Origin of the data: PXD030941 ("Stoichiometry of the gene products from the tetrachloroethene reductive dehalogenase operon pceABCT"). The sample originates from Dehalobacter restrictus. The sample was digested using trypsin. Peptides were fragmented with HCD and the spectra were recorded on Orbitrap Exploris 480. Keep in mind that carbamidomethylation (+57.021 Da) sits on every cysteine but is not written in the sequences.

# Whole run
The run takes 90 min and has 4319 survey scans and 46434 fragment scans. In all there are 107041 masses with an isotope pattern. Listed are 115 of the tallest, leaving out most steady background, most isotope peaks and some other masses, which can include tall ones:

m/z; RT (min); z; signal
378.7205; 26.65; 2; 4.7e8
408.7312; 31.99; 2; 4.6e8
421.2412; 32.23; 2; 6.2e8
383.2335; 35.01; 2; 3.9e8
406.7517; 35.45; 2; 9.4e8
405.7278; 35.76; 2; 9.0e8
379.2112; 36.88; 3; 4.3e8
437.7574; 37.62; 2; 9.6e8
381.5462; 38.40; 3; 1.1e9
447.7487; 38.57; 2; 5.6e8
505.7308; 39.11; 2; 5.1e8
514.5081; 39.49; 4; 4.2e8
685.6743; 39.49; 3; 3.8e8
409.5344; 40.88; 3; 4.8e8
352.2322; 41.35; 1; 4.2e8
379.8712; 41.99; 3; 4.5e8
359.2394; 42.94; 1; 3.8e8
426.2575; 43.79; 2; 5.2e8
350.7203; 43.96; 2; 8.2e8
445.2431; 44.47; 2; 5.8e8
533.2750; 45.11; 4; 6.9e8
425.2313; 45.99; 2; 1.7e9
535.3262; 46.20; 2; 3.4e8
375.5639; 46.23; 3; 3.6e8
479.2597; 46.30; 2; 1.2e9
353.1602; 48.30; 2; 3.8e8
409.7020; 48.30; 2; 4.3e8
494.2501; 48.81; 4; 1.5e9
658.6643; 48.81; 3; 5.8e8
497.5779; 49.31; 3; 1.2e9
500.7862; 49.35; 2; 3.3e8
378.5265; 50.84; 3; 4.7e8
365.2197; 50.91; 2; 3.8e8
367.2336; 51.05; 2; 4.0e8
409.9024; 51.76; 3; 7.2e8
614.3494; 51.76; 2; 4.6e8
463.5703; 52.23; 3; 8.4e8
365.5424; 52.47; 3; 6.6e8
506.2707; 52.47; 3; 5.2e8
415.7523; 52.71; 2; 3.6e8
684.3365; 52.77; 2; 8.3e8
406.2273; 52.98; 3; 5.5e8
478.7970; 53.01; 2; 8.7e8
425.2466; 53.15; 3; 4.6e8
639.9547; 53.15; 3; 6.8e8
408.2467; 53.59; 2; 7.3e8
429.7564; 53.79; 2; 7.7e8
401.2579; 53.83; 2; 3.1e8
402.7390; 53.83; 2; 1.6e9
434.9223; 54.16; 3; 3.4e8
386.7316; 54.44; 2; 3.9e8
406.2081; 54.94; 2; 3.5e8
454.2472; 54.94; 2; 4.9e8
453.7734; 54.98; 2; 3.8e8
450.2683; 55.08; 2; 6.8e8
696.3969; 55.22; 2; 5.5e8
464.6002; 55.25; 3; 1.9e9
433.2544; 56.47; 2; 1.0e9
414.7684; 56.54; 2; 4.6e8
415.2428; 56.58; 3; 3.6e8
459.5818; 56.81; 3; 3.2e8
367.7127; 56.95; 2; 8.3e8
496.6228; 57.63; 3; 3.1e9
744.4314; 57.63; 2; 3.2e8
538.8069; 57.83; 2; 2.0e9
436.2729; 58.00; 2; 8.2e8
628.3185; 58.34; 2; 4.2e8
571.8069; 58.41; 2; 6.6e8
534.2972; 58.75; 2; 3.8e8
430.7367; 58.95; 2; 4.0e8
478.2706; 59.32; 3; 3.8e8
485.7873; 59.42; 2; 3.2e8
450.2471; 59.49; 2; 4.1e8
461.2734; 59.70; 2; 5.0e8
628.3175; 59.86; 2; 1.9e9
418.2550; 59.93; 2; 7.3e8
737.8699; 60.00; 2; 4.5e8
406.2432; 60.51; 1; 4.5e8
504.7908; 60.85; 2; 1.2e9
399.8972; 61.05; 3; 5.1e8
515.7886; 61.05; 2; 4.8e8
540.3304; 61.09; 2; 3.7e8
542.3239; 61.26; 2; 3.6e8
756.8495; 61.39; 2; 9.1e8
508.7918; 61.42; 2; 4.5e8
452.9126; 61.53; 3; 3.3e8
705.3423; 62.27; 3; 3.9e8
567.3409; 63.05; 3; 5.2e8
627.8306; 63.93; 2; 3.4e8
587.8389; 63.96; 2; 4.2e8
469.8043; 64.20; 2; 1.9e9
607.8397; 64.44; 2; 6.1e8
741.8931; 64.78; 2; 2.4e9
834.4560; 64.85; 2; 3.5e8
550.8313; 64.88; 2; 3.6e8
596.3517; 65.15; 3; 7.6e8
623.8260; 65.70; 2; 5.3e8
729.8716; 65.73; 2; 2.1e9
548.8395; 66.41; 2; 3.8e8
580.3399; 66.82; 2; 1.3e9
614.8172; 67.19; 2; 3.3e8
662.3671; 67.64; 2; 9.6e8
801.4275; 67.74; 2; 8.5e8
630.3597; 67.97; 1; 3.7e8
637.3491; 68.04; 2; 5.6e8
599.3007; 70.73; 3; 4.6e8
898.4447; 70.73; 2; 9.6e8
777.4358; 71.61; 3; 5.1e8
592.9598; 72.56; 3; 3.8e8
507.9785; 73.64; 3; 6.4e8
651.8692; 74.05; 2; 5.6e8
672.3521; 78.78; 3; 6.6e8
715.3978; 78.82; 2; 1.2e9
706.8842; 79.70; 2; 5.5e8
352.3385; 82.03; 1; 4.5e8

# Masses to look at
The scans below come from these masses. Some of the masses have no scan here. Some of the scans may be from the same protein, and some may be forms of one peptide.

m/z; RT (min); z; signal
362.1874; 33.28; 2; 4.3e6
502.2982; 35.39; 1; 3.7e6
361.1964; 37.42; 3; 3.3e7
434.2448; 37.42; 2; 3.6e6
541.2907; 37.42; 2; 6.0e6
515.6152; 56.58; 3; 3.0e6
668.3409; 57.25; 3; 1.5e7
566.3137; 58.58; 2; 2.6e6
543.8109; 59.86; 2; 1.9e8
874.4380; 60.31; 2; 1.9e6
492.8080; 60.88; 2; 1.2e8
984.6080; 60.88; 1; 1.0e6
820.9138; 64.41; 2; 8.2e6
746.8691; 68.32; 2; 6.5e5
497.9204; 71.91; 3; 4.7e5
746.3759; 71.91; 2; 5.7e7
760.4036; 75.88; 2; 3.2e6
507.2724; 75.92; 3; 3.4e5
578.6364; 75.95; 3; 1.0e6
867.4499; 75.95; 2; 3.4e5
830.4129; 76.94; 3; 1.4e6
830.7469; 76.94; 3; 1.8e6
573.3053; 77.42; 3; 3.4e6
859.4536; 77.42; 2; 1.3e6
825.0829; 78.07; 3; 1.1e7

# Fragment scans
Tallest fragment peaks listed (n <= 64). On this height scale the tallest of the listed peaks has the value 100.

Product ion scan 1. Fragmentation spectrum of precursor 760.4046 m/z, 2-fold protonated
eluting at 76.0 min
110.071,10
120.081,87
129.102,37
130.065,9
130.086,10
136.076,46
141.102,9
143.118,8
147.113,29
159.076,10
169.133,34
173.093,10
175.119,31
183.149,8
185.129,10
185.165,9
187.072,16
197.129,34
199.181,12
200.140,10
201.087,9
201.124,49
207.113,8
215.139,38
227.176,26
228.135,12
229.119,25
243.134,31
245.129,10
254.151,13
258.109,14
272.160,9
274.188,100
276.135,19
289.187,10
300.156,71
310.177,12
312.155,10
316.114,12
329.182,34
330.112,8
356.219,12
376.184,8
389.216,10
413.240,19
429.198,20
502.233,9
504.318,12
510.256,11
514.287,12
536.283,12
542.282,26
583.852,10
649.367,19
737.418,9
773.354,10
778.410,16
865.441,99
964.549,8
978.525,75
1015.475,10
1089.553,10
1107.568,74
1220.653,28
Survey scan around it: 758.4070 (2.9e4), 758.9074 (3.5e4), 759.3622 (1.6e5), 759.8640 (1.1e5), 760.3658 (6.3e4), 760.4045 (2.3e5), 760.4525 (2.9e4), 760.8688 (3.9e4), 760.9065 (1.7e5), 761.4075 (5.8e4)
Putative peptide: ADILEISEIFDVR
How sure: almost certain, 99%
Source protein: Chemotaxis protein CheA (GQ588_11660, A0A857DPU8)
Assigned peaks: {"F immonium": 120.081, "a2": 159.076, "y1": 175.119, "b2": 187.072, "internal IL-CO": 199.181, "internal IS": 201.124, "internal LE-CO": 215.139, "internal IL": 227.176, "internal DI": 229.119, "internal LE": 243.134, "a3": 272.160, "y2": 274.188, "b3": 300.156, "internal ILE": 356.219, "internal IFD": 376.184, "y3": 389.216, "b4": 413.240, "a5": 514.287, "y4": 536.283, "b5": 542.282, "y5": 649.367, "y6": 778.410, "y7": 865.441, "y8": 978.525, "y9-H2O": 1089.553, "y9": 1107.568, "y10": 1220.653}

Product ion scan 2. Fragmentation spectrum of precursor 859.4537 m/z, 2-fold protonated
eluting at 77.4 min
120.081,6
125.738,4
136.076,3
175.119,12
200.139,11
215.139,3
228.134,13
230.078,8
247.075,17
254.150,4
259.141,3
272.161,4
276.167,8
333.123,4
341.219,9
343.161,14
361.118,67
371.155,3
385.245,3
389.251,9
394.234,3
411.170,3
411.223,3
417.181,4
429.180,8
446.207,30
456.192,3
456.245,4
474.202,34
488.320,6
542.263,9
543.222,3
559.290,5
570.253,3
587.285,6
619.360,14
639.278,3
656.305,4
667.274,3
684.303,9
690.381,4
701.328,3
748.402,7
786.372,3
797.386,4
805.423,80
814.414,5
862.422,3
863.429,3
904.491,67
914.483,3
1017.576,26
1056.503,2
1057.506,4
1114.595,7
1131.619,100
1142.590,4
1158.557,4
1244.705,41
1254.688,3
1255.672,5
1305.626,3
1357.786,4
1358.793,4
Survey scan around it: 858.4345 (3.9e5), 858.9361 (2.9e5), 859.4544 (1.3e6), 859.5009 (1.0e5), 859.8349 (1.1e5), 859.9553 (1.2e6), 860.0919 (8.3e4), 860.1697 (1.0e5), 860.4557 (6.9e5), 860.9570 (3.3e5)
Putative peptide: MDNLINLVGEMVITR
How sure: almost certain, 99%
Source protein: Chemotaxis protein CheA (GQ588_11660, A0A857DPU8)
Assigned peaks: {"y1": 175.119, "internal NL-CO": 200.139, "internal IT": 215.139, "internal NL": 228.134, "internal DN": 230.078, "b2": 247.075, "y2-NH3": 259.141, "y2": 276.167, "a3": 333.123, "internal NLI": 341.219, "internal DNL": 343.161, "b3": 361.118, "y3": 389.251, "internal VGEM": 417.181, "a4": 446.207, "b4-H2O": 456.192, "internal DNLI": 456.245, "b4": 474.202, "y4": 488.320, "a5": 559.290, "b5": 587.285, "y5": 619.360, "b6-NH3": 684.303, "b6": 701.328, "y6": 748.402, "b7-NH3": 797.386, "y7": 805.423, "b7": 814.414, "y8": 904.491, "y9": 1017.576, "y10-NH3": 1114.595, "y10": 1131.619, "y11": 1244.705, "y12": 1357.786, "y12+i": 1358.793}

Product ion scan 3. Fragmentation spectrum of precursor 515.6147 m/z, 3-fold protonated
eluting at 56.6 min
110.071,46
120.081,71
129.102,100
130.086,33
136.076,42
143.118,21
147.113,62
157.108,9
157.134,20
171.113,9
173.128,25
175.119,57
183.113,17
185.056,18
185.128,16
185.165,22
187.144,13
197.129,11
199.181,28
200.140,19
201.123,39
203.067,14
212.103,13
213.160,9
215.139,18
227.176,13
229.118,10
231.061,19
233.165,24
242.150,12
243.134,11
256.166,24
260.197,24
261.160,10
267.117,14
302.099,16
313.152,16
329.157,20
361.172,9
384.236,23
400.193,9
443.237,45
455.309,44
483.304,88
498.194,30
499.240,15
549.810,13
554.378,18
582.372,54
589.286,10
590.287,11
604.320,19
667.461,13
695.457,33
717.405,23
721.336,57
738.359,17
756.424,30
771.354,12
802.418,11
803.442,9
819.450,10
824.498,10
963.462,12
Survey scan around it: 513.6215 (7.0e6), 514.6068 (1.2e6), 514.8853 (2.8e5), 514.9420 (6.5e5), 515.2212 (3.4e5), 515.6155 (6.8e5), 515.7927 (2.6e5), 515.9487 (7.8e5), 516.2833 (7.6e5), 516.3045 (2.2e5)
Putative peptide: RLNVVLEPNTMMK
How sure: almost certain, 99%
Source protein: Chemotaxis protein CheA (GQ588_11660, A0A857DPU8)
Assigned peaks: {"y1-H2O": 129.102, "y1-NH3": 130.086, "y1": 147.113, "internal PNT": 313.152, "y6²⁺": 361.172, "b3": 384.236, "a4": 455.309, "b4": 483.304, "a5": 554.378, "b5": 582.372, "a6": 667.461, "b6": 695.457, "y6": 721.336, "b7": 824.498, "y8": 963.462}

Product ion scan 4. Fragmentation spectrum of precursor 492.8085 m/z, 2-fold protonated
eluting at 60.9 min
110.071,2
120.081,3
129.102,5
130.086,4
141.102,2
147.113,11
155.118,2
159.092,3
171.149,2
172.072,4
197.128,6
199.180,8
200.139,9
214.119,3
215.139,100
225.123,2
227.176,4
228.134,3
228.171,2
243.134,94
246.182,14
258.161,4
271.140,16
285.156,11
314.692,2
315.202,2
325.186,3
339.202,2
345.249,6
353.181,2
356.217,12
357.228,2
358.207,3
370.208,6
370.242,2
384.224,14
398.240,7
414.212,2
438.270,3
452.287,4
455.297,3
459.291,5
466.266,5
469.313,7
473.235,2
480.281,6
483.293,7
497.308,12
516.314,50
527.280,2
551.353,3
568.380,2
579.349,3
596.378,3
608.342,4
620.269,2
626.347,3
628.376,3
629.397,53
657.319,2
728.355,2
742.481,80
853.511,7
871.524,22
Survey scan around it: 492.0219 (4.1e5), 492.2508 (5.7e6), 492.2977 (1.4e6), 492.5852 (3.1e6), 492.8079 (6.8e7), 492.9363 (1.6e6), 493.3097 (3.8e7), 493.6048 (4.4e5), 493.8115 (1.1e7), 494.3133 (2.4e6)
Putative peptide: LELLGNVVK
How sure: almost certain, 99%
Source protein: Chemotaxis protein CheA (GQ588_11660, A0A857DPU8)
Assigned peaks: {"y1-H2O": 129.102, "y1-NH3": 130.086, "y1": 147.113, "internal GN": 172.072, "internal LL-CO": 199.180, "internal NV": 214.119, "a2": 215.139, "b2-H2O": 225.123, "internal LL": 227.176, "y2-H2O": 228.171, "b2": 243.134, "y2": 246.182, "internal GNV": 271.140, "internal LGN": 285.156, "y6²⁺": 315.202, "y3": 345.249, "b3": 356.217, "internal GNVV": 370.208, "internal LGNV": 384.224, "internal LLGN": 398.240, "y4": 459.291, "y5": 516.314, "y6": 629.397, "y7": 742.481, "y8-H2O": 853.511, "y8": 871.524}

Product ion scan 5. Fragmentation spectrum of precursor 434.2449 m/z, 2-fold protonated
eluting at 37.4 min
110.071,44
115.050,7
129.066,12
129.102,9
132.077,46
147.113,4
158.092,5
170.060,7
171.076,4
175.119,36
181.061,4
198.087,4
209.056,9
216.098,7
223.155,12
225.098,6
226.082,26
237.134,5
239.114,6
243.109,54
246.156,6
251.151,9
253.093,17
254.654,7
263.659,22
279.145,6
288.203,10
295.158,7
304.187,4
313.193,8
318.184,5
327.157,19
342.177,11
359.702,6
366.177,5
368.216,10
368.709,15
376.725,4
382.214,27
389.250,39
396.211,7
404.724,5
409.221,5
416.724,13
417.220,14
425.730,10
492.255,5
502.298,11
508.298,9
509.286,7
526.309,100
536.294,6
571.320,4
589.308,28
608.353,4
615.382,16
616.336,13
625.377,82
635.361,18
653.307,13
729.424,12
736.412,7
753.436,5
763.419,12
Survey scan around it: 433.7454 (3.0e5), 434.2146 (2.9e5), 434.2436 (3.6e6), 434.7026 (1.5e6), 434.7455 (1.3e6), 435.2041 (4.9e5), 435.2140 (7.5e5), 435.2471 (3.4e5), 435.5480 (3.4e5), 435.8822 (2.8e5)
Putative peptide: NQVHTIR
How sure: almost certain, 99%
Source protein: Chemotaxis protein CheA (GQ588_11660, A0A857DPU8)
Assigned peaks: {"H immonium": 110.071, "y1-NH3": 158.092, "y1": 175.119, "b2-H2O": 225.098, "b2-NH3": 226.082, "internal VH": 237.134, "internal HT": 239.114, "b2": 243.109, "y4-H2O²⁺": 254.654, "y4²⁺": 263.659, "y2": 288.203, "y5-H2O²⁺": 304.187, "y5²⁺": 313.193, "b3": 342.177, "y6-H2O²⁺": 368.216, "y6-NH3²⁺": 368.709, "y3": 389.250, "precursor-NH3²⁺": 425.730, "y4-H2O": 508.298, "y4-NH3": 509.286, "y4": 526.309, "y5-NH3": 608.353, "y5": 625.377, "y6-NH3": 736.412, "y6": 753.436}

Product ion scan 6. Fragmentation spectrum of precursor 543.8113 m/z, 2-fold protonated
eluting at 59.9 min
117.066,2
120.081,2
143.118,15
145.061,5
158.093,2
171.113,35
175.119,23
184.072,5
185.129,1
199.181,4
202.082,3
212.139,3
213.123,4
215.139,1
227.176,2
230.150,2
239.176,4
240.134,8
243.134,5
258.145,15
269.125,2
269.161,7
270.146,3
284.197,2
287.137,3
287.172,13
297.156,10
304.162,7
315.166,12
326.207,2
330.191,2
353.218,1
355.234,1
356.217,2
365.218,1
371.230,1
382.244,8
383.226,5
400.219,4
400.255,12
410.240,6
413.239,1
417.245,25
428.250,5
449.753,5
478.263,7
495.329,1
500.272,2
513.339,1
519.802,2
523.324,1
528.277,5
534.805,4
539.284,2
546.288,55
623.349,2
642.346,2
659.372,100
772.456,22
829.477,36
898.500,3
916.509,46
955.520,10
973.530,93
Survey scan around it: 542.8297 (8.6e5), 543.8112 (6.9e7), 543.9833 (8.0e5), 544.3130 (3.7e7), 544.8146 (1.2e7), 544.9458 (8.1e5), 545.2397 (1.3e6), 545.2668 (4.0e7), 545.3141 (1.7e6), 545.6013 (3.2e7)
Putative peptide: LGSGLLELER
How sure: almost certain, 99%
Source protein: Chemotaxis protein CheA (GQ588_11660, A0A857DPU8)
Assigned peaks: {"internal GS-CO": 117.066, "a2": 143.118, "internal GS": 145.061, "y1-NH3": 158.093, "b2": 171.113, "y1": 175.119, "internal GSG-H2O": 184.072, "internal LL-CO": 199.181, "internal GSG": 202.082, "internal LE-CO": 215.139, "internal LL": 227.176, "a3": 230.150, "b3-H2O": 240.134, "internal LE": 243.134, "b3": 258.145, "internal GLL": 284.197, "y2-NH3": 287.137, "a4": 287.172, "b4-H2O": 297.156, "y2": 304.162, "b4": 315.166, "y5²⁺": 330.191, "internal LLE": 356.217, "internal SGLL": 371.230, "y3-NH3": 400.219, "a5": 400.255, "b5-H2O": 410.240, "internal GLLE": 413.239, "y3": 417.245, "b5": 428.250, "y8-H2O²⁺": 449.753, "y9-H2O²⁺": 478.263, "b6-H2O": 523.324, "y4-H2O": 528.277, "precursor-H2O²⁺": 534.805, "y4": 546.288, "y5-NH3": 642.346, "y5": 659.372, "y6": 772.456, "y7": 829.477, "y8-H2O": 898.500, "y8": 916.509, "y9-H2O": 955.520, "y9": 973.530}

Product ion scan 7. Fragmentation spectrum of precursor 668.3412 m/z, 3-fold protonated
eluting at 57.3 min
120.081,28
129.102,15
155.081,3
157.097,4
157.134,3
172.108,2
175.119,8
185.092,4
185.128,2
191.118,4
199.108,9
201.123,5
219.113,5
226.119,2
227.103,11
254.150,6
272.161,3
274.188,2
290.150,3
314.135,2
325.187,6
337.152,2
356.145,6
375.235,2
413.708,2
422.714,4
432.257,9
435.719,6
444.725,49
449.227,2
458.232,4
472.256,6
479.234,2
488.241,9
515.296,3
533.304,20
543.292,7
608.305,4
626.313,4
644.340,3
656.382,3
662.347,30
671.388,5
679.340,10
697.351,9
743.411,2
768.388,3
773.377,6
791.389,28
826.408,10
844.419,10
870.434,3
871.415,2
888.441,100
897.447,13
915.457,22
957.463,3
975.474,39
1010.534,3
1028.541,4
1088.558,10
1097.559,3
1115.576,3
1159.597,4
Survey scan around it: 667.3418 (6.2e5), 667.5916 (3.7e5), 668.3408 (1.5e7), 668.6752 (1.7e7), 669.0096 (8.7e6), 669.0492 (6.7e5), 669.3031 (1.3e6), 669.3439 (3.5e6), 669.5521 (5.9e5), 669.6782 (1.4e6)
Putative peptide: EDKPGVAFALSPEETGTVR
How sure: almost certain, 99%
Source protein: Chemotaxis protein CheA (GQ588_11660, A0A857DPU8)
Assigned peaks: {"F immonium": 120.081, "internal GV-CO": 129.102, "internal PG": 155.081, "internal GV": 157.097, "internal AL-CO": 157.134, "y1": 175.119, "internal SP": 185.092, "internal AL": 185.128, "internal AF-CO": 191.118, "internal LS": 201.123, "internal AF": 219.113, "b4-NH3²⁺": 227.103, "internal PGV": 254.150, "internal ALS": 272.161, "y2": 274.188, "internal AFA": 290.150, "internal SPE": 314.135, "internal PGVA": 325.187, "b3-NH3": 356.145, "y3": 375.235, "b8-H2O²⁺": 413.708, "b8²⁺": 422.714, "y4": 432.257, "y8-H2O²⁺": 435.719, "y8²⁺": 444.725, "b9-H2O²⁺": 449.227, "b9²⁺": 458.232, "internal PGVAF": 472.256, "y9-H2O²⁺": 479.234, "y9²⁺": 488.241, "y5-H2O": 515.296, "y5": 533.304, "internal PGVAFA": 543.292, "b6-H2O": 608.305, "b6": 626.313, "y6-H2O": 644.340, "y6": 662.347, "b7-H2O": 679.340, "b7": 697.351, "y7-H2O": 773.377, "y7": 791.389, "b8-H2O": 826.408, "b8": 844.419, "y8-H2O": 870.434, "y8-NH3": 871.415, "y8": 888.441, "b9-H2O": 897.447, "b9": 915.457, "y9-H2O": 957.463, "y9": 975.474, "b10-H2O": 1010.534, "b10": 1028.541, "y10": 1088.558, "b11-H2O": 1097.559, "b11": 1115.576, "y11": 1159.597}

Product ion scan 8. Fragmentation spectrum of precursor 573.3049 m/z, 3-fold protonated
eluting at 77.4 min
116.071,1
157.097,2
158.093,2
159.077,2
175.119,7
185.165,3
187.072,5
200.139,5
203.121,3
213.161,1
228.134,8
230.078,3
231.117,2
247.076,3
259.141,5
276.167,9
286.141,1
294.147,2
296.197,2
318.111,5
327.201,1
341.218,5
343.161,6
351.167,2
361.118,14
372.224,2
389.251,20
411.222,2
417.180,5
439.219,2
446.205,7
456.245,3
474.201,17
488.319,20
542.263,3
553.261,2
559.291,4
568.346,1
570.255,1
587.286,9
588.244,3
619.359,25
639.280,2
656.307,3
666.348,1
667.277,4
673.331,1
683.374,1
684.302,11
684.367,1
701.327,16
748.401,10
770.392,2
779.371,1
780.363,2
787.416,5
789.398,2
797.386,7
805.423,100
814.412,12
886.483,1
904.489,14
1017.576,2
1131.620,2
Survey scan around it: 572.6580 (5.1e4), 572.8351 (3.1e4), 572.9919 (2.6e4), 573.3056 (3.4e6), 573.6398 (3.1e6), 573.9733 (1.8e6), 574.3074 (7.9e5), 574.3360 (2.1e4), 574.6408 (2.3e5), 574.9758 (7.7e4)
Same neutral mass as scan 2, at another charge and at about the same time. The peaks in common include scan 2's y3, y4, y5, y6, y7, y8, y9 and y10.
Putative peptide: MDNLINLVGEMVITR
How sure: almost certain, 99%
Source protein: Chemotaxis protein CheA (GQ588_11660, A0A857DPU8)
Assigned peaks: {"internal VG": 157.097, "y1-NH3": 158.093, "internal GE-CO": 159.077, "y1": 175.119, "internal LV-CO": 185.165, "internal GE": 187.072, "internal NL-CO": 200.139, "internal MV-CO": 203.121, "internal LV": 213.161, "internal NL": 228.134, "internal DN": 230.078, "internal MV": 231.117, "b2": 247.076, "y2-NH3": 259.141, "y2": 276.167, "internal VGE": 286.141, "internal GEM": 318.111, "internal NLV": 327.201, "internal NLI": 341.218, "internal DNL": 343.161, "b3": 361.118, "y3-NH3": 372.224, "y3": 389.251, "internal VGEM": 417.180, "a4": 446.205, "internal DNLI": 456.245, "b4": 474.201, "y4": 488.319, "a5": 559.291, "b5-NH3": 570.255, "b5": 587.286, "y5": 619.359, "a6": 673.331, "b6-NH3": 684.302, "b6": 701.327, "y6": 748.401, "y7-H2O": 787.416, "b7-NH3": 797.386, "y7": 805.423, "b7": 814.412, "y8-H2O": 886.483, "y8": 904.489, "y9": 1017.576, "y10": 1131.620}

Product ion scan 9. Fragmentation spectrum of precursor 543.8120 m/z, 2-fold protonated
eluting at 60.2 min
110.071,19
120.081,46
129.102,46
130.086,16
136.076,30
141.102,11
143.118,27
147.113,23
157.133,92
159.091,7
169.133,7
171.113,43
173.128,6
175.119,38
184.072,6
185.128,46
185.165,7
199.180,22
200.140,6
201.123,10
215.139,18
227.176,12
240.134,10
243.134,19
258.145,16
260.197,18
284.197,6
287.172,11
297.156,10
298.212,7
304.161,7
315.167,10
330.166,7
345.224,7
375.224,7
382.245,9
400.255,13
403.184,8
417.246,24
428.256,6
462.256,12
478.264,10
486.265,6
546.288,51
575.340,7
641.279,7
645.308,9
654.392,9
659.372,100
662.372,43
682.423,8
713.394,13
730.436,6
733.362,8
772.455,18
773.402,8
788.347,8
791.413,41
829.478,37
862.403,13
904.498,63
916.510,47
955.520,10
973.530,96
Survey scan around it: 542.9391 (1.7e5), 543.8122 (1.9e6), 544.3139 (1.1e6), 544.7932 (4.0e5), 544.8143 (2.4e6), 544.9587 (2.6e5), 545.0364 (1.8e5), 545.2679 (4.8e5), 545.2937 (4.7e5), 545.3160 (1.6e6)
Same precursor as scan 6 and at about the same time. Shared peaks include scan 6's y2, y3, y4, y5, y6, y7, y8 and y9.
Putative peptide: LGSGLLELER
How sure: almost certain, 99%
Source protein: Chemotaxis protein CheA (GQ588_11660, A0A857DPU8)
Assigned peaks: {"a2": 143.118, "b2": 171.113, "y1": 175.119, "internal LL-CO": 199.180, "internal LE-CO": 215.139, "internal LL": 227.176, "b3-H2O": 240.134, "internal LE": 243.134, "b3": 258.145, "internal GLL": 284.197, "a4": 287.172, "b4-H2O": 297.156, "y2": 304.161, "b4": 315.167, "y3": 417.246, "y9-H2O²⁺": 478.264, "y4": 546.288, "y5": 659.372, "y6": 772.455, "y7": 829.478, "y8": 916.510, "y9-H2O": 955.520, "y9": 973.530}

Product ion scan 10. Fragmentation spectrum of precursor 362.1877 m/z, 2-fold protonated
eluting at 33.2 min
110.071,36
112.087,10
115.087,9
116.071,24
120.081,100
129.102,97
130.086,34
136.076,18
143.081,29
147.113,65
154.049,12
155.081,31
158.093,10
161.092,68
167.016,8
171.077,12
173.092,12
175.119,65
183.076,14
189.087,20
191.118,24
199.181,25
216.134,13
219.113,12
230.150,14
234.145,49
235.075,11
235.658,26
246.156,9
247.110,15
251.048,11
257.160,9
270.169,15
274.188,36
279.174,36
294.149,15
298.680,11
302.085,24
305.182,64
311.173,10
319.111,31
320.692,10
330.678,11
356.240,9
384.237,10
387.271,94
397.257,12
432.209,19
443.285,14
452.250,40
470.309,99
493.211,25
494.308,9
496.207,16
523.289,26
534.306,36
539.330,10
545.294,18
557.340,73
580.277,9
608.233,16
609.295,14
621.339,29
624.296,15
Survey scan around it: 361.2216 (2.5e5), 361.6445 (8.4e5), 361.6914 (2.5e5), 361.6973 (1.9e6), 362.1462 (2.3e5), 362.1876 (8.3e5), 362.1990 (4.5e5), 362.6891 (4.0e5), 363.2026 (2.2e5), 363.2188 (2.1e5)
Putative peptide: EAAFASK
How sure: almost certain, 99%
Source protein: Chemotaxis protein CheA (GQ588_11660, A0A857DPU8)
Assigned peaks: {"F immonium": 120.081, "y1-H2O": 129.102, "y1-NH3": 130.086, "y1": 147.113, "a2": 173.092, "b2-H2O": 183.076, "y2-H2O": 216.134, "y2": 234.145, "y3": 305.182, "y4": 452.250, "y5": 523.289}

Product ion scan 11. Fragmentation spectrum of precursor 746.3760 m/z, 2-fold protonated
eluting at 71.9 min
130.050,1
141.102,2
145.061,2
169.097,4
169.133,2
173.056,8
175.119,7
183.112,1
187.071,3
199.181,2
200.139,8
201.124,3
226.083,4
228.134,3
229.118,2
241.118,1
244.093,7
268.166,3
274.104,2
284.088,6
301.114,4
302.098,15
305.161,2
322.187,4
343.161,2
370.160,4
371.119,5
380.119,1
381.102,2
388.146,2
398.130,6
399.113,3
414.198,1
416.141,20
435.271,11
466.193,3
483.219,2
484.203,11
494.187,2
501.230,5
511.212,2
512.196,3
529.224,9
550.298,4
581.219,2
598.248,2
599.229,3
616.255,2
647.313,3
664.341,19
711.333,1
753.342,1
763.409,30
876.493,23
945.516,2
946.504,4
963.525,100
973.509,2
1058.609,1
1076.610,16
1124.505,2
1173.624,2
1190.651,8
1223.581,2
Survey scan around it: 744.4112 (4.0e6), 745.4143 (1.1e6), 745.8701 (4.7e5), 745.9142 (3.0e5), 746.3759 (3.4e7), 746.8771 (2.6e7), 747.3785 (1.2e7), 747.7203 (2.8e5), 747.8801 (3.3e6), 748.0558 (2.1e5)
Putative peptide: DGENISLVNDLFR
How sure: almost certain, 99%
Source protein: Chemotaxis protein CheA (GQ588_11660, A0A857DPU8)
Assigned peaks: {"a2": 145.061, "b2": 173.056, "y1": 175.119, "internal IS-H2O": 183.112, "internal GE": 187.071, "internal NI-CO": 200.139, "internal IS": 201.124, "internal EN-H2O": 226.083, "internal NI": 228.134, "internal DL": 229.118, "internal EN": 244.093, "a3": 274.104, "b3-H2O": 284.088, "internal GEN": 301.114, "b3": 302.098, "y2-NH3": 305.161, "y2": 322.187, "internal NDL": 343.161, "a4": 388.146, "b4-H2O": 398.130, "b4-NH3": 399.113, "internal GENI": 414.198, "b4": 416.141, "y3": 435.271, "a5": 501.230, "b5-H2O": 511.212, "b5-NH3": 512.196, "b5": 529.224, "y4": 550.298, "b6-H2O": 598.248, "b6-NH3": 599.229, "b6": 616.255, "y5-NH3": 647.313, "y5": 664.341, "b7-H2O": 711.333, "y6": 763.409, "y7": 876.493, "y8-H2O": 945.516, "y8-NH3": 946.504, "y8": 963.525, "y9": 1076.610, "y10-NH3": 1173.624, "y10": 1190.651}

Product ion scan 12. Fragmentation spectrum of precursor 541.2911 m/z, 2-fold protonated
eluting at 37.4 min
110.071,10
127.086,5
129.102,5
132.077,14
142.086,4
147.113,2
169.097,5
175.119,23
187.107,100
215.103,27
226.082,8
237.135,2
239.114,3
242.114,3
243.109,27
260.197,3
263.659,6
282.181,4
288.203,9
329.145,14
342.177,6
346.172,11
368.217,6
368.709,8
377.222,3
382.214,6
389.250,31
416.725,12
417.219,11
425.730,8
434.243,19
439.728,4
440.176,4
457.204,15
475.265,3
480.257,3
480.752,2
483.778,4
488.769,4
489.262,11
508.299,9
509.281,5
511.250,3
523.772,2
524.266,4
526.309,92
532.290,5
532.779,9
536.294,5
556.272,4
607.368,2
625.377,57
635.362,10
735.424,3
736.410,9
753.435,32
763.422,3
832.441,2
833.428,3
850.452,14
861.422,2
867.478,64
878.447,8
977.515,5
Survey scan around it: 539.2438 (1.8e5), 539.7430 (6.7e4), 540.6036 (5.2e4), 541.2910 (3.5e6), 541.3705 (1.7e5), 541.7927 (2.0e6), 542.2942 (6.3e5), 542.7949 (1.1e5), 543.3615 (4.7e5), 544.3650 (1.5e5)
Compared with scan 5, the neutral mass is about 214.09 Da heavier. The two peak together, so the shorter may have broken off the longer in the ion source. The peaks in common include that scan's y1, y2, y3, y4, y4²⁺, y5 and y6. Moved by the same mass: that scan's b2 to 457.204 (b4 here), b3 to 556.272 (b5 here).
Putative peptide: DVNQVHTIR
How sure: almost certain, 99%
Source protein: Chemotaxis protein CheA (GQ588_11660, A0A857DPU8)
Assigned peaks: {"H immonium": 110.071, "y1": 175.119, "a2": 187.107, "b2": 215.103, "internal VH": 237.135, "internal HT": 239.114, "internal NQ": 243.109, "y4²⁺": 263.659, "y2": 288.203, "b3": 329.145, "internal VNQ": 342.177, "y6-H2O²⁺": 368.217, "y6-NH3²⁺": 368.709, "y6²⁺": 377.222, "y3": 389.250, "y7-NH3²⁺": 425.730, "y7²⁺": 434.243, "b4-NH3": 440.176, "b4": 457.204, "y8-NH3²⁺": 475.265, "y8²⁺": 483.778, "y4-H2O": 508.299, "y4-NH3": 509.281, "y4": 526.309, "precursor-H2O²⁺": 532.290, "precursor-NH3²⁺": 532.779, "b5": 556.272, "y5-H2O": 607.368, "y5": 625.377, "y6-H2O": 735.424, "y6-NH3": 736.410, "y6": 753.435, "y7-NH3": 850.452, "y7": 867.478}

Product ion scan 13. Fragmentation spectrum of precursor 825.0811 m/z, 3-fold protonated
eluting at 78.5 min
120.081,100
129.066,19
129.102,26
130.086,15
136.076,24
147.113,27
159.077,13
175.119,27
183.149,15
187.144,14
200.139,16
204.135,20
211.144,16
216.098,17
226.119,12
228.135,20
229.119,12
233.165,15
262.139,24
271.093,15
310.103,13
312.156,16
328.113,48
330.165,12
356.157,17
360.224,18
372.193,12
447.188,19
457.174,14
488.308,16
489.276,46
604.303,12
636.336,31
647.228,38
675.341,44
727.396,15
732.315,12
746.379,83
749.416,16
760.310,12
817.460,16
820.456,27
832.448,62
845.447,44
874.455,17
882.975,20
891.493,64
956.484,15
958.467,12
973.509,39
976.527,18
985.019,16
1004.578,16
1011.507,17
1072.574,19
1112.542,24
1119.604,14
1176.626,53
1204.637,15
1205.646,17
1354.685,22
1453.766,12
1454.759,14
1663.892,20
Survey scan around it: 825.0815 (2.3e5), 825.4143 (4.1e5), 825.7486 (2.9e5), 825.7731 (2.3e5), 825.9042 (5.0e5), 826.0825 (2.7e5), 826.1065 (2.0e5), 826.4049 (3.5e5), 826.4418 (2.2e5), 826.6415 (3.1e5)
Putative peptide: GASGTMGFTPIVELTHAAEDLLDK
How sure: almost certain, 99%
Source protein: Chemotaxis protein CheA (GQ588_11660, A0A857DPU8)
Assigned peaks: {"F immonium": 120.081, "b2": 129.066, "y1-H2O": 129.102, "y1-NH3": 130.086, "y1": 147.113, "b3": 216.098, "y2": 262.139, "b5-H2O": 356.157, "y4": 488.308, "y15²⁺": 832.448, "y8": 874.455, "y16²⁺": 882.975, "y18²⁺": 985.019, "y9": 1011.507, "y12": 1354.685, "y13": 1453.766, "y13+i": 1454.759, "y15": 1663.892}

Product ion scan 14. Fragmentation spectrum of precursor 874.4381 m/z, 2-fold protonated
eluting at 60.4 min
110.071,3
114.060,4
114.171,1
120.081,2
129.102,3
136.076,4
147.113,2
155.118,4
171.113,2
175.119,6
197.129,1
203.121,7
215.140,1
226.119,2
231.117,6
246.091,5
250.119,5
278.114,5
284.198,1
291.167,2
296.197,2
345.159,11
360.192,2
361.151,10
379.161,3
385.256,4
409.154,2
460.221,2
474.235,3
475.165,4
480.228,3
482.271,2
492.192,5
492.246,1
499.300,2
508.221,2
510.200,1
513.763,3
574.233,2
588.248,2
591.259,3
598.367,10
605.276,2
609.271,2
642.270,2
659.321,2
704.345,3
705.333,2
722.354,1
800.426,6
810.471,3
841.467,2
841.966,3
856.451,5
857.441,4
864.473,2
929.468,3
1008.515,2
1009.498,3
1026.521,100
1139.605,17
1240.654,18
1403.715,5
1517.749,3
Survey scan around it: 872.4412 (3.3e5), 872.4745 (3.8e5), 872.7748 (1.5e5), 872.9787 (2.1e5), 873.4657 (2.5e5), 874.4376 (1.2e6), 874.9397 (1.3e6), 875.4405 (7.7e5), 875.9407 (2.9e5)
Putative peptide: VMNYTLPESDVNPIR
How sure: almost certain, 99%
Source protein: Chemotaxis protein CheA (GQ588_11660, A0A857DPU8)
Assigned peaks: {"Y immonium": 136.076, "y1": 175.119, "internal TL-H2O": 197.129, "a2": 203.121, "internal TL": 215.140, "b2": 231.117, "internal MN": 246.091, "internal NY-CO": 250.119, "internal NY": 278.114, "b3": 345.159, "internal NYT-H2O": 361.151, "internal NYT": 379.161, "y3": 385.256, "internal MNY": 409.154, "a4": 480.228, "y4-NH3": 482.271, "internal NYTL": 492.246, "y4": 499.300, "b4": 508.221, "internal MNYT": 510.200, "y9²⁺": 513.763, "b5-H2O": 591.259, "y5": 598.367, "b5": 609.271, "internal PESDVN": 642.270, "b6-H2O": 704.345, "b6-NH3": 705.333, "b6": 722.354, "y7": 800.426, "y8": 929.468, "y9-H2O": 1008.515, "y9-NH3": 1009.498, "y9": 1026.521, "y10": 1139.605, "y11": 1240.654, "y12": 1403.715, "y13": 1517.749}

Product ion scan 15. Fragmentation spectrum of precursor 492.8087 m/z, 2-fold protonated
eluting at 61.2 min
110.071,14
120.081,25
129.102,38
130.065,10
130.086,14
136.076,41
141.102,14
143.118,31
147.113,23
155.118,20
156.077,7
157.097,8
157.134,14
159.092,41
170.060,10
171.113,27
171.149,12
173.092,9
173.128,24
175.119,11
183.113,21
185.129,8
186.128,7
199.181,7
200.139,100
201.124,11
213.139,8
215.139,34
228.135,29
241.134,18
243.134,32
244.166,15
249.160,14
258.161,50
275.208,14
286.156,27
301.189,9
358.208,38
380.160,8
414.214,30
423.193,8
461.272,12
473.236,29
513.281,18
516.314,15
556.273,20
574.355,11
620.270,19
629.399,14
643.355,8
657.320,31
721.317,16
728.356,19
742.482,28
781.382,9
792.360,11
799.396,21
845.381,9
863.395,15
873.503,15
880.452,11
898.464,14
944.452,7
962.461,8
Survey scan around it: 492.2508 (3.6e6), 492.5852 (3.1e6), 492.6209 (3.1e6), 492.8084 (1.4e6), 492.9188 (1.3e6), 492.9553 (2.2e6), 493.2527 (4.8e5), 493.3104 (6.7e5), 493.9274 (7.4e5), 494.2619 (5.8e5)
Same precursor as scan 4 and at about the same time. The peaks in common include scan 4's b2, y1, y5, y6 and y7.
Putative peptide: LELLGNVVK
How sure: highly likely, 90%
Source protein: Chemotaxis protein CheA (GQ588_11660, A0A857DPU8)
Assigned peaks: {"y1-H2O": 129.102, "y1-NH3": 130.086, "y1": 147.113, "a2": 215.139, "b2": 243.134, "y5": 516.314, "y6": 629.399, "y7": 742.482}

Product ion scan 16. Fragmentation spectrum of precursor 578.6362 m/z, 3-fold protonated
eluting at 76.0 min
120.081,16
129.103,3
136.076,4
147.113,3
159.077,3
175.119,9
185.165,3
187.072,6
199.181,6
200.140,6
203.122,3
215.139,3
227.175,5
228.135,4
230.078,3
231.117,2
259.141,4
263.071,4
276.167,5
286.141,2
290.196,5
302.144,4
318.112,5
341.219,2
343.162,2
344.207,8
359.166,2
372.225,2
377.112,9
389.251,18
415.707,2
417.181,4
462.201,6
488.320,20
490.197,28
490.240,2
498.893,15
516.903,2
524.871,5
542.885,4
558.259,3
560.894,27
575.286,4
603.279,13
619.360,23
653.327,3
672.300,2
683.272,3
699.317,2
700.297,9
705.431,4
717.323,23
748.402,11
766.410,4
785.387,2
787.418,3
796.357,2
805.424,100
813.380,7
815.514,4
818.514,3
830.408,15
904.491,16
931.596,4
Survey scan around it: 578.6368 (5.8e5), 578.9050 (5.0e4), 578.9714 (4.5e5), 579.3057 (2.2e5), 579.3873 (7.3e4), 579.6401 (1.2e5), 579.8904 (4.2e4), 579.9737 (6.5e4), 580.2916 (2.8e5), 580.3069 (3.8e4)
Relative to scan 8, this peptide measures about 15.99 Da heavier. Shared peaks include scan 8's y1, y2, y3, y4, y5, y6, y7 and y8. Shifted by that mass: scan 8's b2 to 263.071, b3 to 377.112, b4 to 490.197, b5 to 603.279, b6 to 717.323.
Putative peptide: M(ox)DNLINLVGEMVITR
How sure: almost certain, 99%
Source protein: Chemotaxis protein CheA (GQ588_11660, A0A857DPU8)
Assigned peaks: {"internal GE-CO": 159.077, "y1": 175.119, "internal GE": 187.072, "internal LI-CO": 199.181, "internal NL-CO": 200.140, "internal MV-CO": 203.122, "internal IT": 215.139, "internal LI": 227.175, "internal NL": 228.135, "internal DN": 230.078, "internal MV": 231.117, "y2-NH3": 259.141, "b2": 263.071, "y2": 276.167, "internal VGE": 286.141, "internal GEM": 318.112, "internal NLI": 341.219, "internal DNL": 343.162, "y3-NH3": 372.225, "b3": 377.112, "y3": 389.251, "internal VGEM": 417.181, "a4": 462.201, "y4": 488.320, "b4": 490.197, "a5": 575.286, "b5": 603.279, "y5": 619.360, "b6-CH4SO": 653.327, "b6-H2O": 699.317, "b6-NH3": 700.297, "b6": 717.323, "y6": 748.402, "b7-CH4SO": 766.410, "y7-H2O": 787.418, "y7": 805.424, "b7-NH3": 813.380, "b7": 830.408, "y8": 904.491}

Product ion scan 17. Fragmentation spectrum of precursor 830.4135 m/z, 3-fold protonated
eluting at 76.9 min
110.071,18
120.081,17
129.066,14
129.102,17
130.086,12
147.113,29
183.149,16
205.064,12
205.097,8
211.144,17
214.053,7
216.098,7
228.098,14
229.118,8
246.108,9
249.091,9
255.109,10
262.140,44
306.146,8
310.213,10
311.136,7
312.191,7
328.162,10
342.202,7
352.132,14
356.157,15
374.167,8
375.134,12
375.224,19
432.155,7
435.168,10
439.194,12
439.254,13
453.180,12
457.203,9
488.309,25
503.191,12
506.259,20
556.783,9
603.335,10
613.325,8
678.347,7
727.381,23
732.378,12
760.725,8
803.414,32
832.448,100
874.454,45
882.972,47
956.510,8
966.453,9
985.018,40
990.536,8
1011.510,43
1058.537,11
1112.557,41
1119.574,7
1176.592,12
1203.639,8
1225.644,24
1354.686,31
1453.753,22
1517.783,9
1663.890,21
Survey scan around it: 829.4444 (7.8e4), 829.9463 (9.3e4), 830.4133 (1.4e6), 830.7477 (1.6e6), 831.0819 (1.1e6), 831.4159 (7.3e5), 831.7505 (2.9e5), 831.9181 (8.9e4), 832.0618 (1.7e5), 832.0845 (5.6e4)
Against scan 13, this peptide measures about 16.00 Da heavier. Shared peaks include that scan's y8, y9, y12, y13, y15, y15²⁺, y16²⁺ and y18²⁺.
Putative peptide: GASGTM(ox)GFTPIVELTHAAEDLLDK
How sure: almost certain, 99%
Source protein: Chemotaxis protein CheA (GQ588_11660, A0A857DPU8)
Assigned peaks: {"H immonium": 110.071, "F immonium": 120.081, "b2": 129.066, "y1-H2O": 129.102, "y1-NH3": 130.086, "y1": 147.113, "internal PI-CO": 183.149, "internal M(ox)G": 205.064, "internal GF": 205.097, "internal PI": 211.144, "b3": 216.098, "internal SGT-H2O": 228.098, "internal VE": 229.118, "internal SGT": 246.108, "internal TM(ox)": 249.091, "b4-H2O": 255.109, "y2": 262.140, "internal GFT": 306.146, "internal PIV": 310.213, "internal TPI": 312.191, "internal IVE": 342.202, "internal M(ox)GF": 352.132, "b5-H2O": 356.157, "b5": 374.167, "y3": 375.224, "internal PIVE": 439.254, "internal TM(ox)GF": 453.180, "b6-CH4SO": 457.203, "y4": 488.309, "b6-H2O": 503.191, "y9²⁺": 506.259, "y10²⁺": 556.783, "y5": 603.335, "y11²⁺": 613.325, "y13²⁺": 727.381, "y6": 732.378, "y7": 803.414, "y15²⁺": 832.448, "y8": 874.454, "y16²⁺": 882.972, "y17²⁺": 956.510, "y18²⁺": 985.018, "y9": 1011.510, "y19²⁺": 1058.537, "y10": 1112.557, "y11": 1225.644, "y12": 1354.686, "y13": 1453.753, "y15": 1663.890}

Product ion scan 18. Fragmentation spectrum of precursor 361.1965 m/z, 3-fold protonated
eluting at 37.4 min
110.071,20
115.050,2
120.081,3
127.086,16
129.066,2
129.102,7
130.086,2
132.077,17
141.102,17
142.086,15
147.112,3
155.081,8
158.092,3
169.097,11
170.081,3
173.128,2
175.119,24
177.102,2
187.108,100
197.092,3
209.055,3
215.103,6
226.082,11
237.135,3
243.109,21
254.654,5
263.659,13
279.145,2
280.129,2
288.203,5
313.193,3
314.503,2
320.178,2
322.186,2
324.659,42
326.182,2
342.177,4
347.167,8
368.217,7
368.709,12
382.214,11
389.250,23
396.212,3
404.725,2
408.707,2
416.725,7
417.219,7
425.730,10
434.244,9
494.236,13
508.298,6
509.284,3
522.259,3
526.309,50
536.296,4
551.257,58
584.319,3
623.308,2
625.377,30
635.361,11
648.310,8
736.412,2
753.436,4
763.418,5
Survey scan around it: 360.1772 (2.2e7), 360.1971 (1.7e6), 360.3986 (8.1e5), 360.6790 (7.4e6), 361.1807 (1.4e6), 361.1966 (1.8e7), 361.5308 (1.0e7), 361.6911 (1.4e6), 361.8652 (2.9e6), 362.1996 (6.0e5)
The same neutral mass as scan 12, in a different charge state and at about the same time. Recurring here: that scan's y1, y2, y3, y4, y4²⁺, y5, y6 and y7²⁺.
Putative peptide: DVNQVHTIR
How sure: almost certain, 99%
Source protein: Chemotaxis protein CheA (GQ588_11660, A0A857DPU8)
Assigned peaks: {"H immonium": 110.071, "y1-NH3": 158.092, "y1": 175.119, "a2": 187.108, "b2-H2O": 197.092, "b2": 215.103, "internal VH": 237.135, "internal NQ": 243.109, "y4-H2O²⁺": 254.654, "y4²⁺": 263.659, "y2": 288.203, "y5²⁺": 313.193, "internal VNQ": 342.177, "b6²⁺": 347.167, "y6-H2O²⁺": 368.217, "y6-NH3²⁺": 368.709, "y3": 389.250, "y7-NH3²⁺": 425.730, "y7²⁺": 434.244, "y4-H2O": 508.298, "y4-NH3": 509.284, "y4": 526.309, "y5": 625.377, "y6-NH3": 736.412, "y6": 753.436}

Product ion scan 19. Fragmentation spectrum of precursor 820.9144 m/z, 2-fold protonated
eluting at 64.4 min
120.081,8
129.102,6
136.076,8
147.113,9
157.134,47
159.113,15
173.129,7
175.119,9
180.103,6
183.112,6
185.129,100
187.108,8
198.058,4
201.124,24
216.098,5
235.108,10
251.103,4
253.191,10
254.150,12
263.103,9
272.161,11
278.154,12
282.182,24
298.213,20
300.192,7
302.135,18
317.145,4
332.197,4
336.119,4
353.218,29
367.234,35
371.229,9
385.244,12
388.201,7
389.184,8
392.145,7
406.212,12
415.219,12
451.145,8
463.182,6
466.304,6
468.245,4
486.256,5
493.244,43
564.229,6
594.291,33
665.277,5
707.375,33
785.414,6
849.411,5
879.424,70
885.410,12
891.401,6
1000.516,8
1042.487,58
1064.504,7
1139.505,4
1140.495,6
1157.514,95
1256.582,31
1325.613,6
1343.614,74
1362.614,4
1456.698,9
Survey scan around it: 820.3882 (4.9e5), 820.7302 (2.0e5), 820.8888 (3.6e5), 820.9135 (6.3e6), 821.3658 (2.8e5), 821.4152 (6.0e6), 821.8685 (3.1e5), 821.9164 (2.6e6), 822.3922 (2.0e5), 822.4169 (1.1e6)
Putative peptide: LAISVDYGDLTSQMK
How sure: almost certain, 99%
Source protein: Chemotaxis protein CheA (GQ588_11660, A0A857DPU8)
Assigned peaks: {"y1-H2O": 129.102, "Y immonium": 136.076, "y1": 147.113, "a2": 157.134, "internal SV-CO": 159.113, "internal IS-CO": 173.129, "internal IS-H2O": 183.112, "b2": 185.129, "internal SV": 187.108, "internal IS": 201.124, "internal SQ": 216.098, "internal AIS-H2O": 254.150, "internal AIS": 272.161, "y2": 278.154, "internal ISV-H2O": 282.182, "b3": 298.213, "internal ISV": 300.192, "internal SVD": 302.135, "internal TSQ": 317.145, "internal DYG": 336.119, "b4-H2O": 367.234, "internal AISV": 371.229, "b4": 385.244, "y3-H2O": 388.201, "y3-NH3": 389.184, "y3": 406.212, "internal ISVD": 415.219, "internal DYGD": 451.145, "b5-H2O": 466.304, "y4": 493.244, "y5": 594.291, "y6": 707.375, "y8": 879.424, "y9": 1042.487, "y10-H2O": 1139.505, "y10-NH3": 1140.495, "y10": 1157.514, "y11": 1256.582, "y12-H2O": 1325.613, "y12": 1343.614, "y13": 1456.698}

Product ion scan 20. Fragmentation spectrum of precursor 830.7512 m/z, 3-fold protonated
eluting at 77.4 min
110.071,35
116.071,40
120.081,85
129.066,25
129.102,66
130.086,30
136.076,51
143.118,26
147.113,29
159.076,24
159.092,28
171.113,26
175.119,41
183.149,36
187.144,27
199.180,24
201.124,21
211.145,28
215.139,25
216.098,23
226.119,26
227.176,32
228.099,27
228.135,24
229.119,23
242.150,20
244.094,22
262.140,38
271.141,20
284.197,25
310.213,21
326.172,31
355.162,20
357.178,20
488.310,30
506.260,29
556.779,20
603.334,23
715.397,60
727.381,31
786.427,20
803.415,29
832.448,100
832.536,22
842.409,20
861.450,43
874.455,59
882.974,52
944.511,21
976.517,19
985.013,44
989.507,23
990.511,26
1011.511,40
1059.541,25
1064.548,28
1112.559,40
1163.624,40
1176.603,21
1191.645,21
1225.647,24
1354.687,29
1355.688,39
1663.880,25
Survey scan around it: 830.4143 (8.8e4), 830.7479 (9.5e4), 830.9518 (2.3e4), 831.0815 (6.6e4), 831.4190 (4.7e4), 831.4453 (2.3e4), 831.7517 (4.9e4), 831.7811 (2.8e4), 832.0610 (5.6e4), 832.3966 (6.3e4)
Putative peptide: GASGTM(ox)GFTPIVELTHAAEDLLDK picked at isotope +1
How sure: almost certain, 99%
Source protein: Chemotaxis protein CheA (GQ588_11660, A0A857DPU8)
Assigned peaks: {"H immonium": 110.071, "F immonium": 120.081, "b2": 129.066, "y1-H2O": 129.102, "y1-NH3": 130.086, "y1": 147.113, "internal AS": 159.076, "internal PI-CO": 183.149, "internal LT-CO": 187.144, "internal LL-CO": 199.180, "internal VE-CO": 201.124, "internal PI": 211.145, "internal LT": 215.139, "b3": 216.098, "internal LL": 227.176, "internal VE": 229.119, "y2": 262.140, "internal PIV": 310.213, "y4": 488.310, "y9²⁺": 506.260, "y10²⁺": 556.779, "y5": 603.334, "y13²⁺": 727.381, "y7": 803.415, "y15²⁺": 832.448, "y8": 874.455, "y16²⁺": 882.974, "y18²⁺": 985.013, "y9": 1011.511, "y10": 1112.559, "y11": 1225.647, "y12": 1354.687, "y12+i": 1355.688, "y15": 1663.880}

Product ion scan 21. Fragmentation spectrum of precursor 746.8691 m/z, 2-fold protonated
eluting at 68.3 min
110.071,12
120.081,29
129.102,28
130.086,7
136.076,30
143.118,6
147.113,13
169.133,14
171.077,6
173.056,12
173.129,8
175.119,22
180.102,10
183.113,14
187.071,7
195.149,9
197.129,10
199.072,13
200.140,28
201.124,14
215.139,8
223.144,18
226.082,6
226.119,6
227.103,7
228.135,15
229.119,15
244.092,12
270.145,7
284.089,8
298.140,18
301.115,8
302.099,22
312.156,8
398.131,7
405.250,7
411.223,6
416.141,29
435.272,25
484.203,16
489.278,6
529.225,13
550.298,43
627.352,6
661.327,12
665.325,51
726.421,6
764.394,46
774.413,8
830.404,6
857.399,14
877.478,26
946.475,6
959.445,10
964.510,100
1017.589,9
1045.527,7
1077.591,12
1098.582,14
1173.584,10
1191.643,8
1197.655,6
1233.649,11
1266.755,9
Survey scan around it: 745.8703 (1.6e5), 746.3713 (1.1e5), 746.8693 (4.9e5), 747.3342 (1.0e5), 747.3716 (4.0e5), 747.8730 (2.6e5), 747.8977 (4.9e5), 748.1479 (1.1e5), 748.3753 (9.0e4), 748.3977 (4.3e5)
Against scan 11, this peptide measures about 0.99 Da heavier. Recurring here: scan 11's b2, b3, b4, b5, y1, y3 and y4. Moved by the same mass: that scan's y5 to 665.325, y6 to 764.394, y7 to 877.478, y8 to 964.510, y9 to 1077.591.
Putative peptide: DGENISLVN(deam)DLFR
How sure: almost certain, 99%
Source protein: Chemotaxis protein CheA (GQ588_11660, A0A857DPU8)
Assigned peaks: {"F immonium": 120.081, "b2": 173.056, "internal IS-CO": 173.129, "y1": 175.119, "internal IS-H2O": 183.113, "internal GE": 187.071, "internal NI-CO": 200.140, "internal IS": 201.124, "internal EN-H2O": 226.082, "internal NI": 228.135, "internal DL": 229.119, "internal EN": 244.092, "b3-H2O": 284.089, "internal GEN": 301.115, "b3": 302.099, "b4-H2O": 398.131, "b4": 416.141, "y3": 435.272, "b5": 529.225, "y4": 550.298, "y5": 665.325, "y6": 764.394, "y7": 877.478, "y8": 964.510, "y9": 1077.591, "y10": 1191.643}

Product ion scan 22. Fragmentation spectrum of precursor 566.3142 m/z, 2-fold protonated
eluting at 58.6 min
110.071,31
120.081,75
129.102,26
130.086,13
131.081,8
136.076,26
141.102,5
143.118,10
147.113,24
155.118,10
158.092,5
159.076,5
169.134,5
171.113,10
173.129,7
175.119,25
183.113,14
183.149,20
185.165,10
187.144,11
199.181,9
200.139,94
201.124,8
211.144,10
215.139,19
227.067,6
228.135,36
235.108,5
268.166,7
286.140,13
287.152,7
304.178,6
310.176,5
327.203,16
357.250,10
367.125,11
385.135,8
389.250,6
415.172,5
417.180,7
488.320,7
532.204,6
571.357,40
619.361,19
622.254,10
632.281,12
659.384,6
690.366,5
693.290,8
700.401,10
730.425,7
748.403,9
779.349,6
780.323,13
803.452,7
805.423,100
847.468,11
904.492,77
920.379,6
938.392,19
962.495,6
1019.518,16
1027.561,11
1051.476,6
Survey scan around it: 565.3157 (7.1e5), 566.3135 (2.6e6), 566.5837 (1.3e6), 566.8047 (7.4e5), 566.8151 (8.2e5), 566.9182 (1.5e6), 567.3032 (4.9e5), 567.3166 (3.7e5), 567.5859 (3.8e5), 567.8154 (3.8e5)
Compared with scan 2, the neutral mass is about 586.28 Da lighter. Shared peaks include that scan's y1, y3, y4, y5, y6, y7 and y8. Moved by the same mass: that scan's b7 to 228.135 (b2 here).
Putative peptide: NLVGEMVITR
How sure: almost certain, 99%
Source protein: Chemotaxis protein CheA (GQ588_11660, A0A857DPU8)
Assigned peaks: {"y1-NH3": 158.092, "y1": 175.119, "a2": 200.139, "b2": 228.135, "internal VGE": 286.140, "b3-NH3": 310.176, "b3": 327.203, "y3": 389.250, "internal VGEM": 417.180, "y4": 488.320, "y5": 619.361, "y6": 748.403, "y7": 805.423, "y8": 904.492}

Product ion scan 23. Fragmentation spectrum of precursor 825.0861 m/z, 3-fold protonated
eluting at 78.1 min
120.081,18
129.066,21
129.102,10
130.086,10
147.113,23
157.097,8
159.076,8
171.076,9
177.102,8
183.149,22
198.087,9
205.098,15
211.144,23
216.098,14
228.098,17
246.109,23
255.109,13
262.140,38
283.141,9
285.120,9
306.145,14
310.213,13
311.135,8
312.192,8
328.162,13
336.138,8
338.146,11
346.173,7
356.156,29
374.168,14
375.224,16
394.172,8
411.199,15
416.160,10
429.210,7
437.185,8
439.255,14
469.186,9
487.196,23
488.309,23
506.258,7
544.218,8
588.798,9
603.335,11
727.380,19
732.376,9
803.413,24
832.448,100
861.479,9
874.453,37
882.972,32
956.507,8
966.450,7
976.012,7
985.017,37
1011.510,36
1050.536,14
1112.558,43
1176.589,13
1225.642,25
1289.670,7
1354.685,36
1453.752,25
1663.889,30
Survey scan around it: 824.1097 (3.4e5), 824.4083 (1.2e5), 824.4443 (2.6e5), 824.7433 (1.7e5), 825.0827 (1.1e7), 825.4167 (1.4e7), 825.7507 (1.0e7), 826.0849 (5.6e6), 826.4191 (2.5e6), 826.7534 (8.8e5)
Same precursor as scan 13 and at about the same time. The peaks in common include scan 13's y8, y9, y12, y13, y15, y15²⁺, y16²⁺ and y18²⁺.
Putative peptide: GASGTMGFTPIVELTHAAEDLLDK
How sure: highly likely, 90%
Source protein: Chemotaxis protein CheA (GQ588_11660, A0A857DPU8)
Assigned peaks: {"F immonium": 120.081, "b2": 129.066, "y1-H2O": 129.102, "y1-NH3": 130.086, "y1": 147.113, "internal AS": 159.076, "internal GF-CO": 177.102, "internal PI-CO": 183.149, "b3-H2O": 198.087, "internal GF": 205.098, "internal PI": 211.144, "b3": 216.098, "internal SGT-H2O": 228.098, "internal SGT": 246.109, "b4-H2O": 255.109, "y2": 262.140, "internal GFT": 306.145, "internal PIV": 310.213, "internal TPI": 312.192, "internal MGF": 336.138, "a5": 346.173, "b5-H2O": 356.156, "b5": 374.168, "y3": 375.224, "internal TMGF": 437.185, "internal PIVE": 439.255, "b6-H2O": 487.196, "y4": 488.309, "y9²⁺": 506.258, "b7-H2O": 544.218, "y5": 603.335, "y13²⁺": 727.380, "y6": 732.376, "y7": 803.413, "y15²⁺": 832.448, "y8": 874.453, "y16²⁺": 882.972, "y17²⁺": 956.507, "y18-H2O²⁺": 976.012, "y18²⁺": 985.017, "y9": 1011.510, "y19²⁺": 1050.536, "y10": 1112.558, "y11": 1225.642, "y12": 1354.685, "y13": 1453.752, "y15": 1663.889}

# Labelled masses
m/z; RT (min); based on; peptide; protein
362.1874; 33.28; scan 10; EAAFASK; Chemotaxis protein CheA (A0A857DPU8)
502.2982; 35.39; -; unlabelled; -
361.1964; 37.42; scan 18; DVNQVHTIR; Chemotaxis protein CheA (A0A857DPU8)
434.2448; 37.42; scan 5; NQVHTIR; Chemotaxis protein CheA (A0A857DPU8)
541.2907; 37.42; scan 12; DVNQVHTIR; Chemotaxis protein CheA (A0A857DPU8)
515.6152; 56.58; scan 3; RLNVVLEPNTMMK; Chemotaxis protein CheA (A0A857DPU8)
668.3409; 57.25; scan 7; EDKPGVAFALSPEETGTVR; Chemotaxis protein CheA (A0A857DPU8)
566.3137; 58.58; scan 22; NLVGEMVITR; Chemotaxis protein CheA (A0A857DPU8)
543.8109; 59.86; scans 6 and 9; LGSGLLELER; Chemotaxis protein CheA (A0A857DPU8)
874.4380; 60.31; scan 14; VMNYTLPESDVNPIR; Chemotaxis protein CheA (A0A857DPU8)
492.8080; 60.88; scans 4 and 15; LELLGNVVK; Chemotaxis protein CheA (A0A857DPU8)
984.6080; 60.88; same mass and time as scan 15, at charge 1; LELLGNVVK; Chemotaxis protein CheA (A0A857DPU8)
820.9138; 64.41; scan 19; LAISVDYGDLTSQMK; Chemotaxis protein CheA (A0A857DPU8)
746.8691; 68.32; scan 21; DGENISLVN(deam)DLFR; Chemotaxis protein CheA (A0A857DPU8)
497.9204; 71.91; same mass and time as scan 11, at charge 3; DGENISLVNDLFR; Chemotaxis protein CheA (A0A857DPU8)
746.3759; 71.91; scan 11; DGENISLVNDLFR; Chemotaxis protein CheA (A0A857DPU8)
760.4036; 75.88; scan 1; ADILEISEIFDVR; Chemotaxis protein CheA (A0A857DPU8)
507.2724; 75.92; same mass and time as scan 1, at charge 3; ADILEISEIFDVR; Chemotaxis protein CheA (A0A857DPU8)
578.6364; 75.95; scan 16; M(ox)DNLINLVGEMVITR; Chemotaxis protein CheA (A0A857DPU8)
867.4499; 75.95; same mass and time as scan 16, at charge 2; M(ox)DNLINLVGEMVITR; Chemotaxis protein CheA (A0A857DPU8)
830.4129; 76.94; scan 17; GASGTM(ox)GFTPIVELTHAAEDLLDK; Chemotaxis protein CheA (A0A857DPU8)
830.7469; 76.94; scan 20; GASGTM(ox)GFTPIVELTHAAEDLLDK picked at isotope +1; Chemotaxis protein CheA (A0A857DPU8)
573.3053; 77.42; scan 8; MDNLINLVGEMVITR; Chemotaxis protein CheA (A0A857DPU8)
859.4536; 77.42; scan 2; MDNLINLVGEMVITR; Chemotaxis protein CheA (A0A857DPU8)
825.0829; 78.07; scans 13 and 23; GASGTMGFTPIVELTHAAEDLLDK; Chemotaxis protein CheA (A0A857DPU8)

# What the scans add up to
- Scans 1, 2, 3, 4, 5, 6, 7, 8, 9, 10, 11, 12, 13, 14, 15, 16, 17, 18, 19, 20, 21, 22 and 23: 14 peptides of Chemotaxis protein CheA (GQ588_11660, A0A857DPU8). These scans cover residues 23-45, 52-75, 109-123, 148-173, 177-189, 200-208, 239-266, 297-305 and 311-325 of its 693 residues.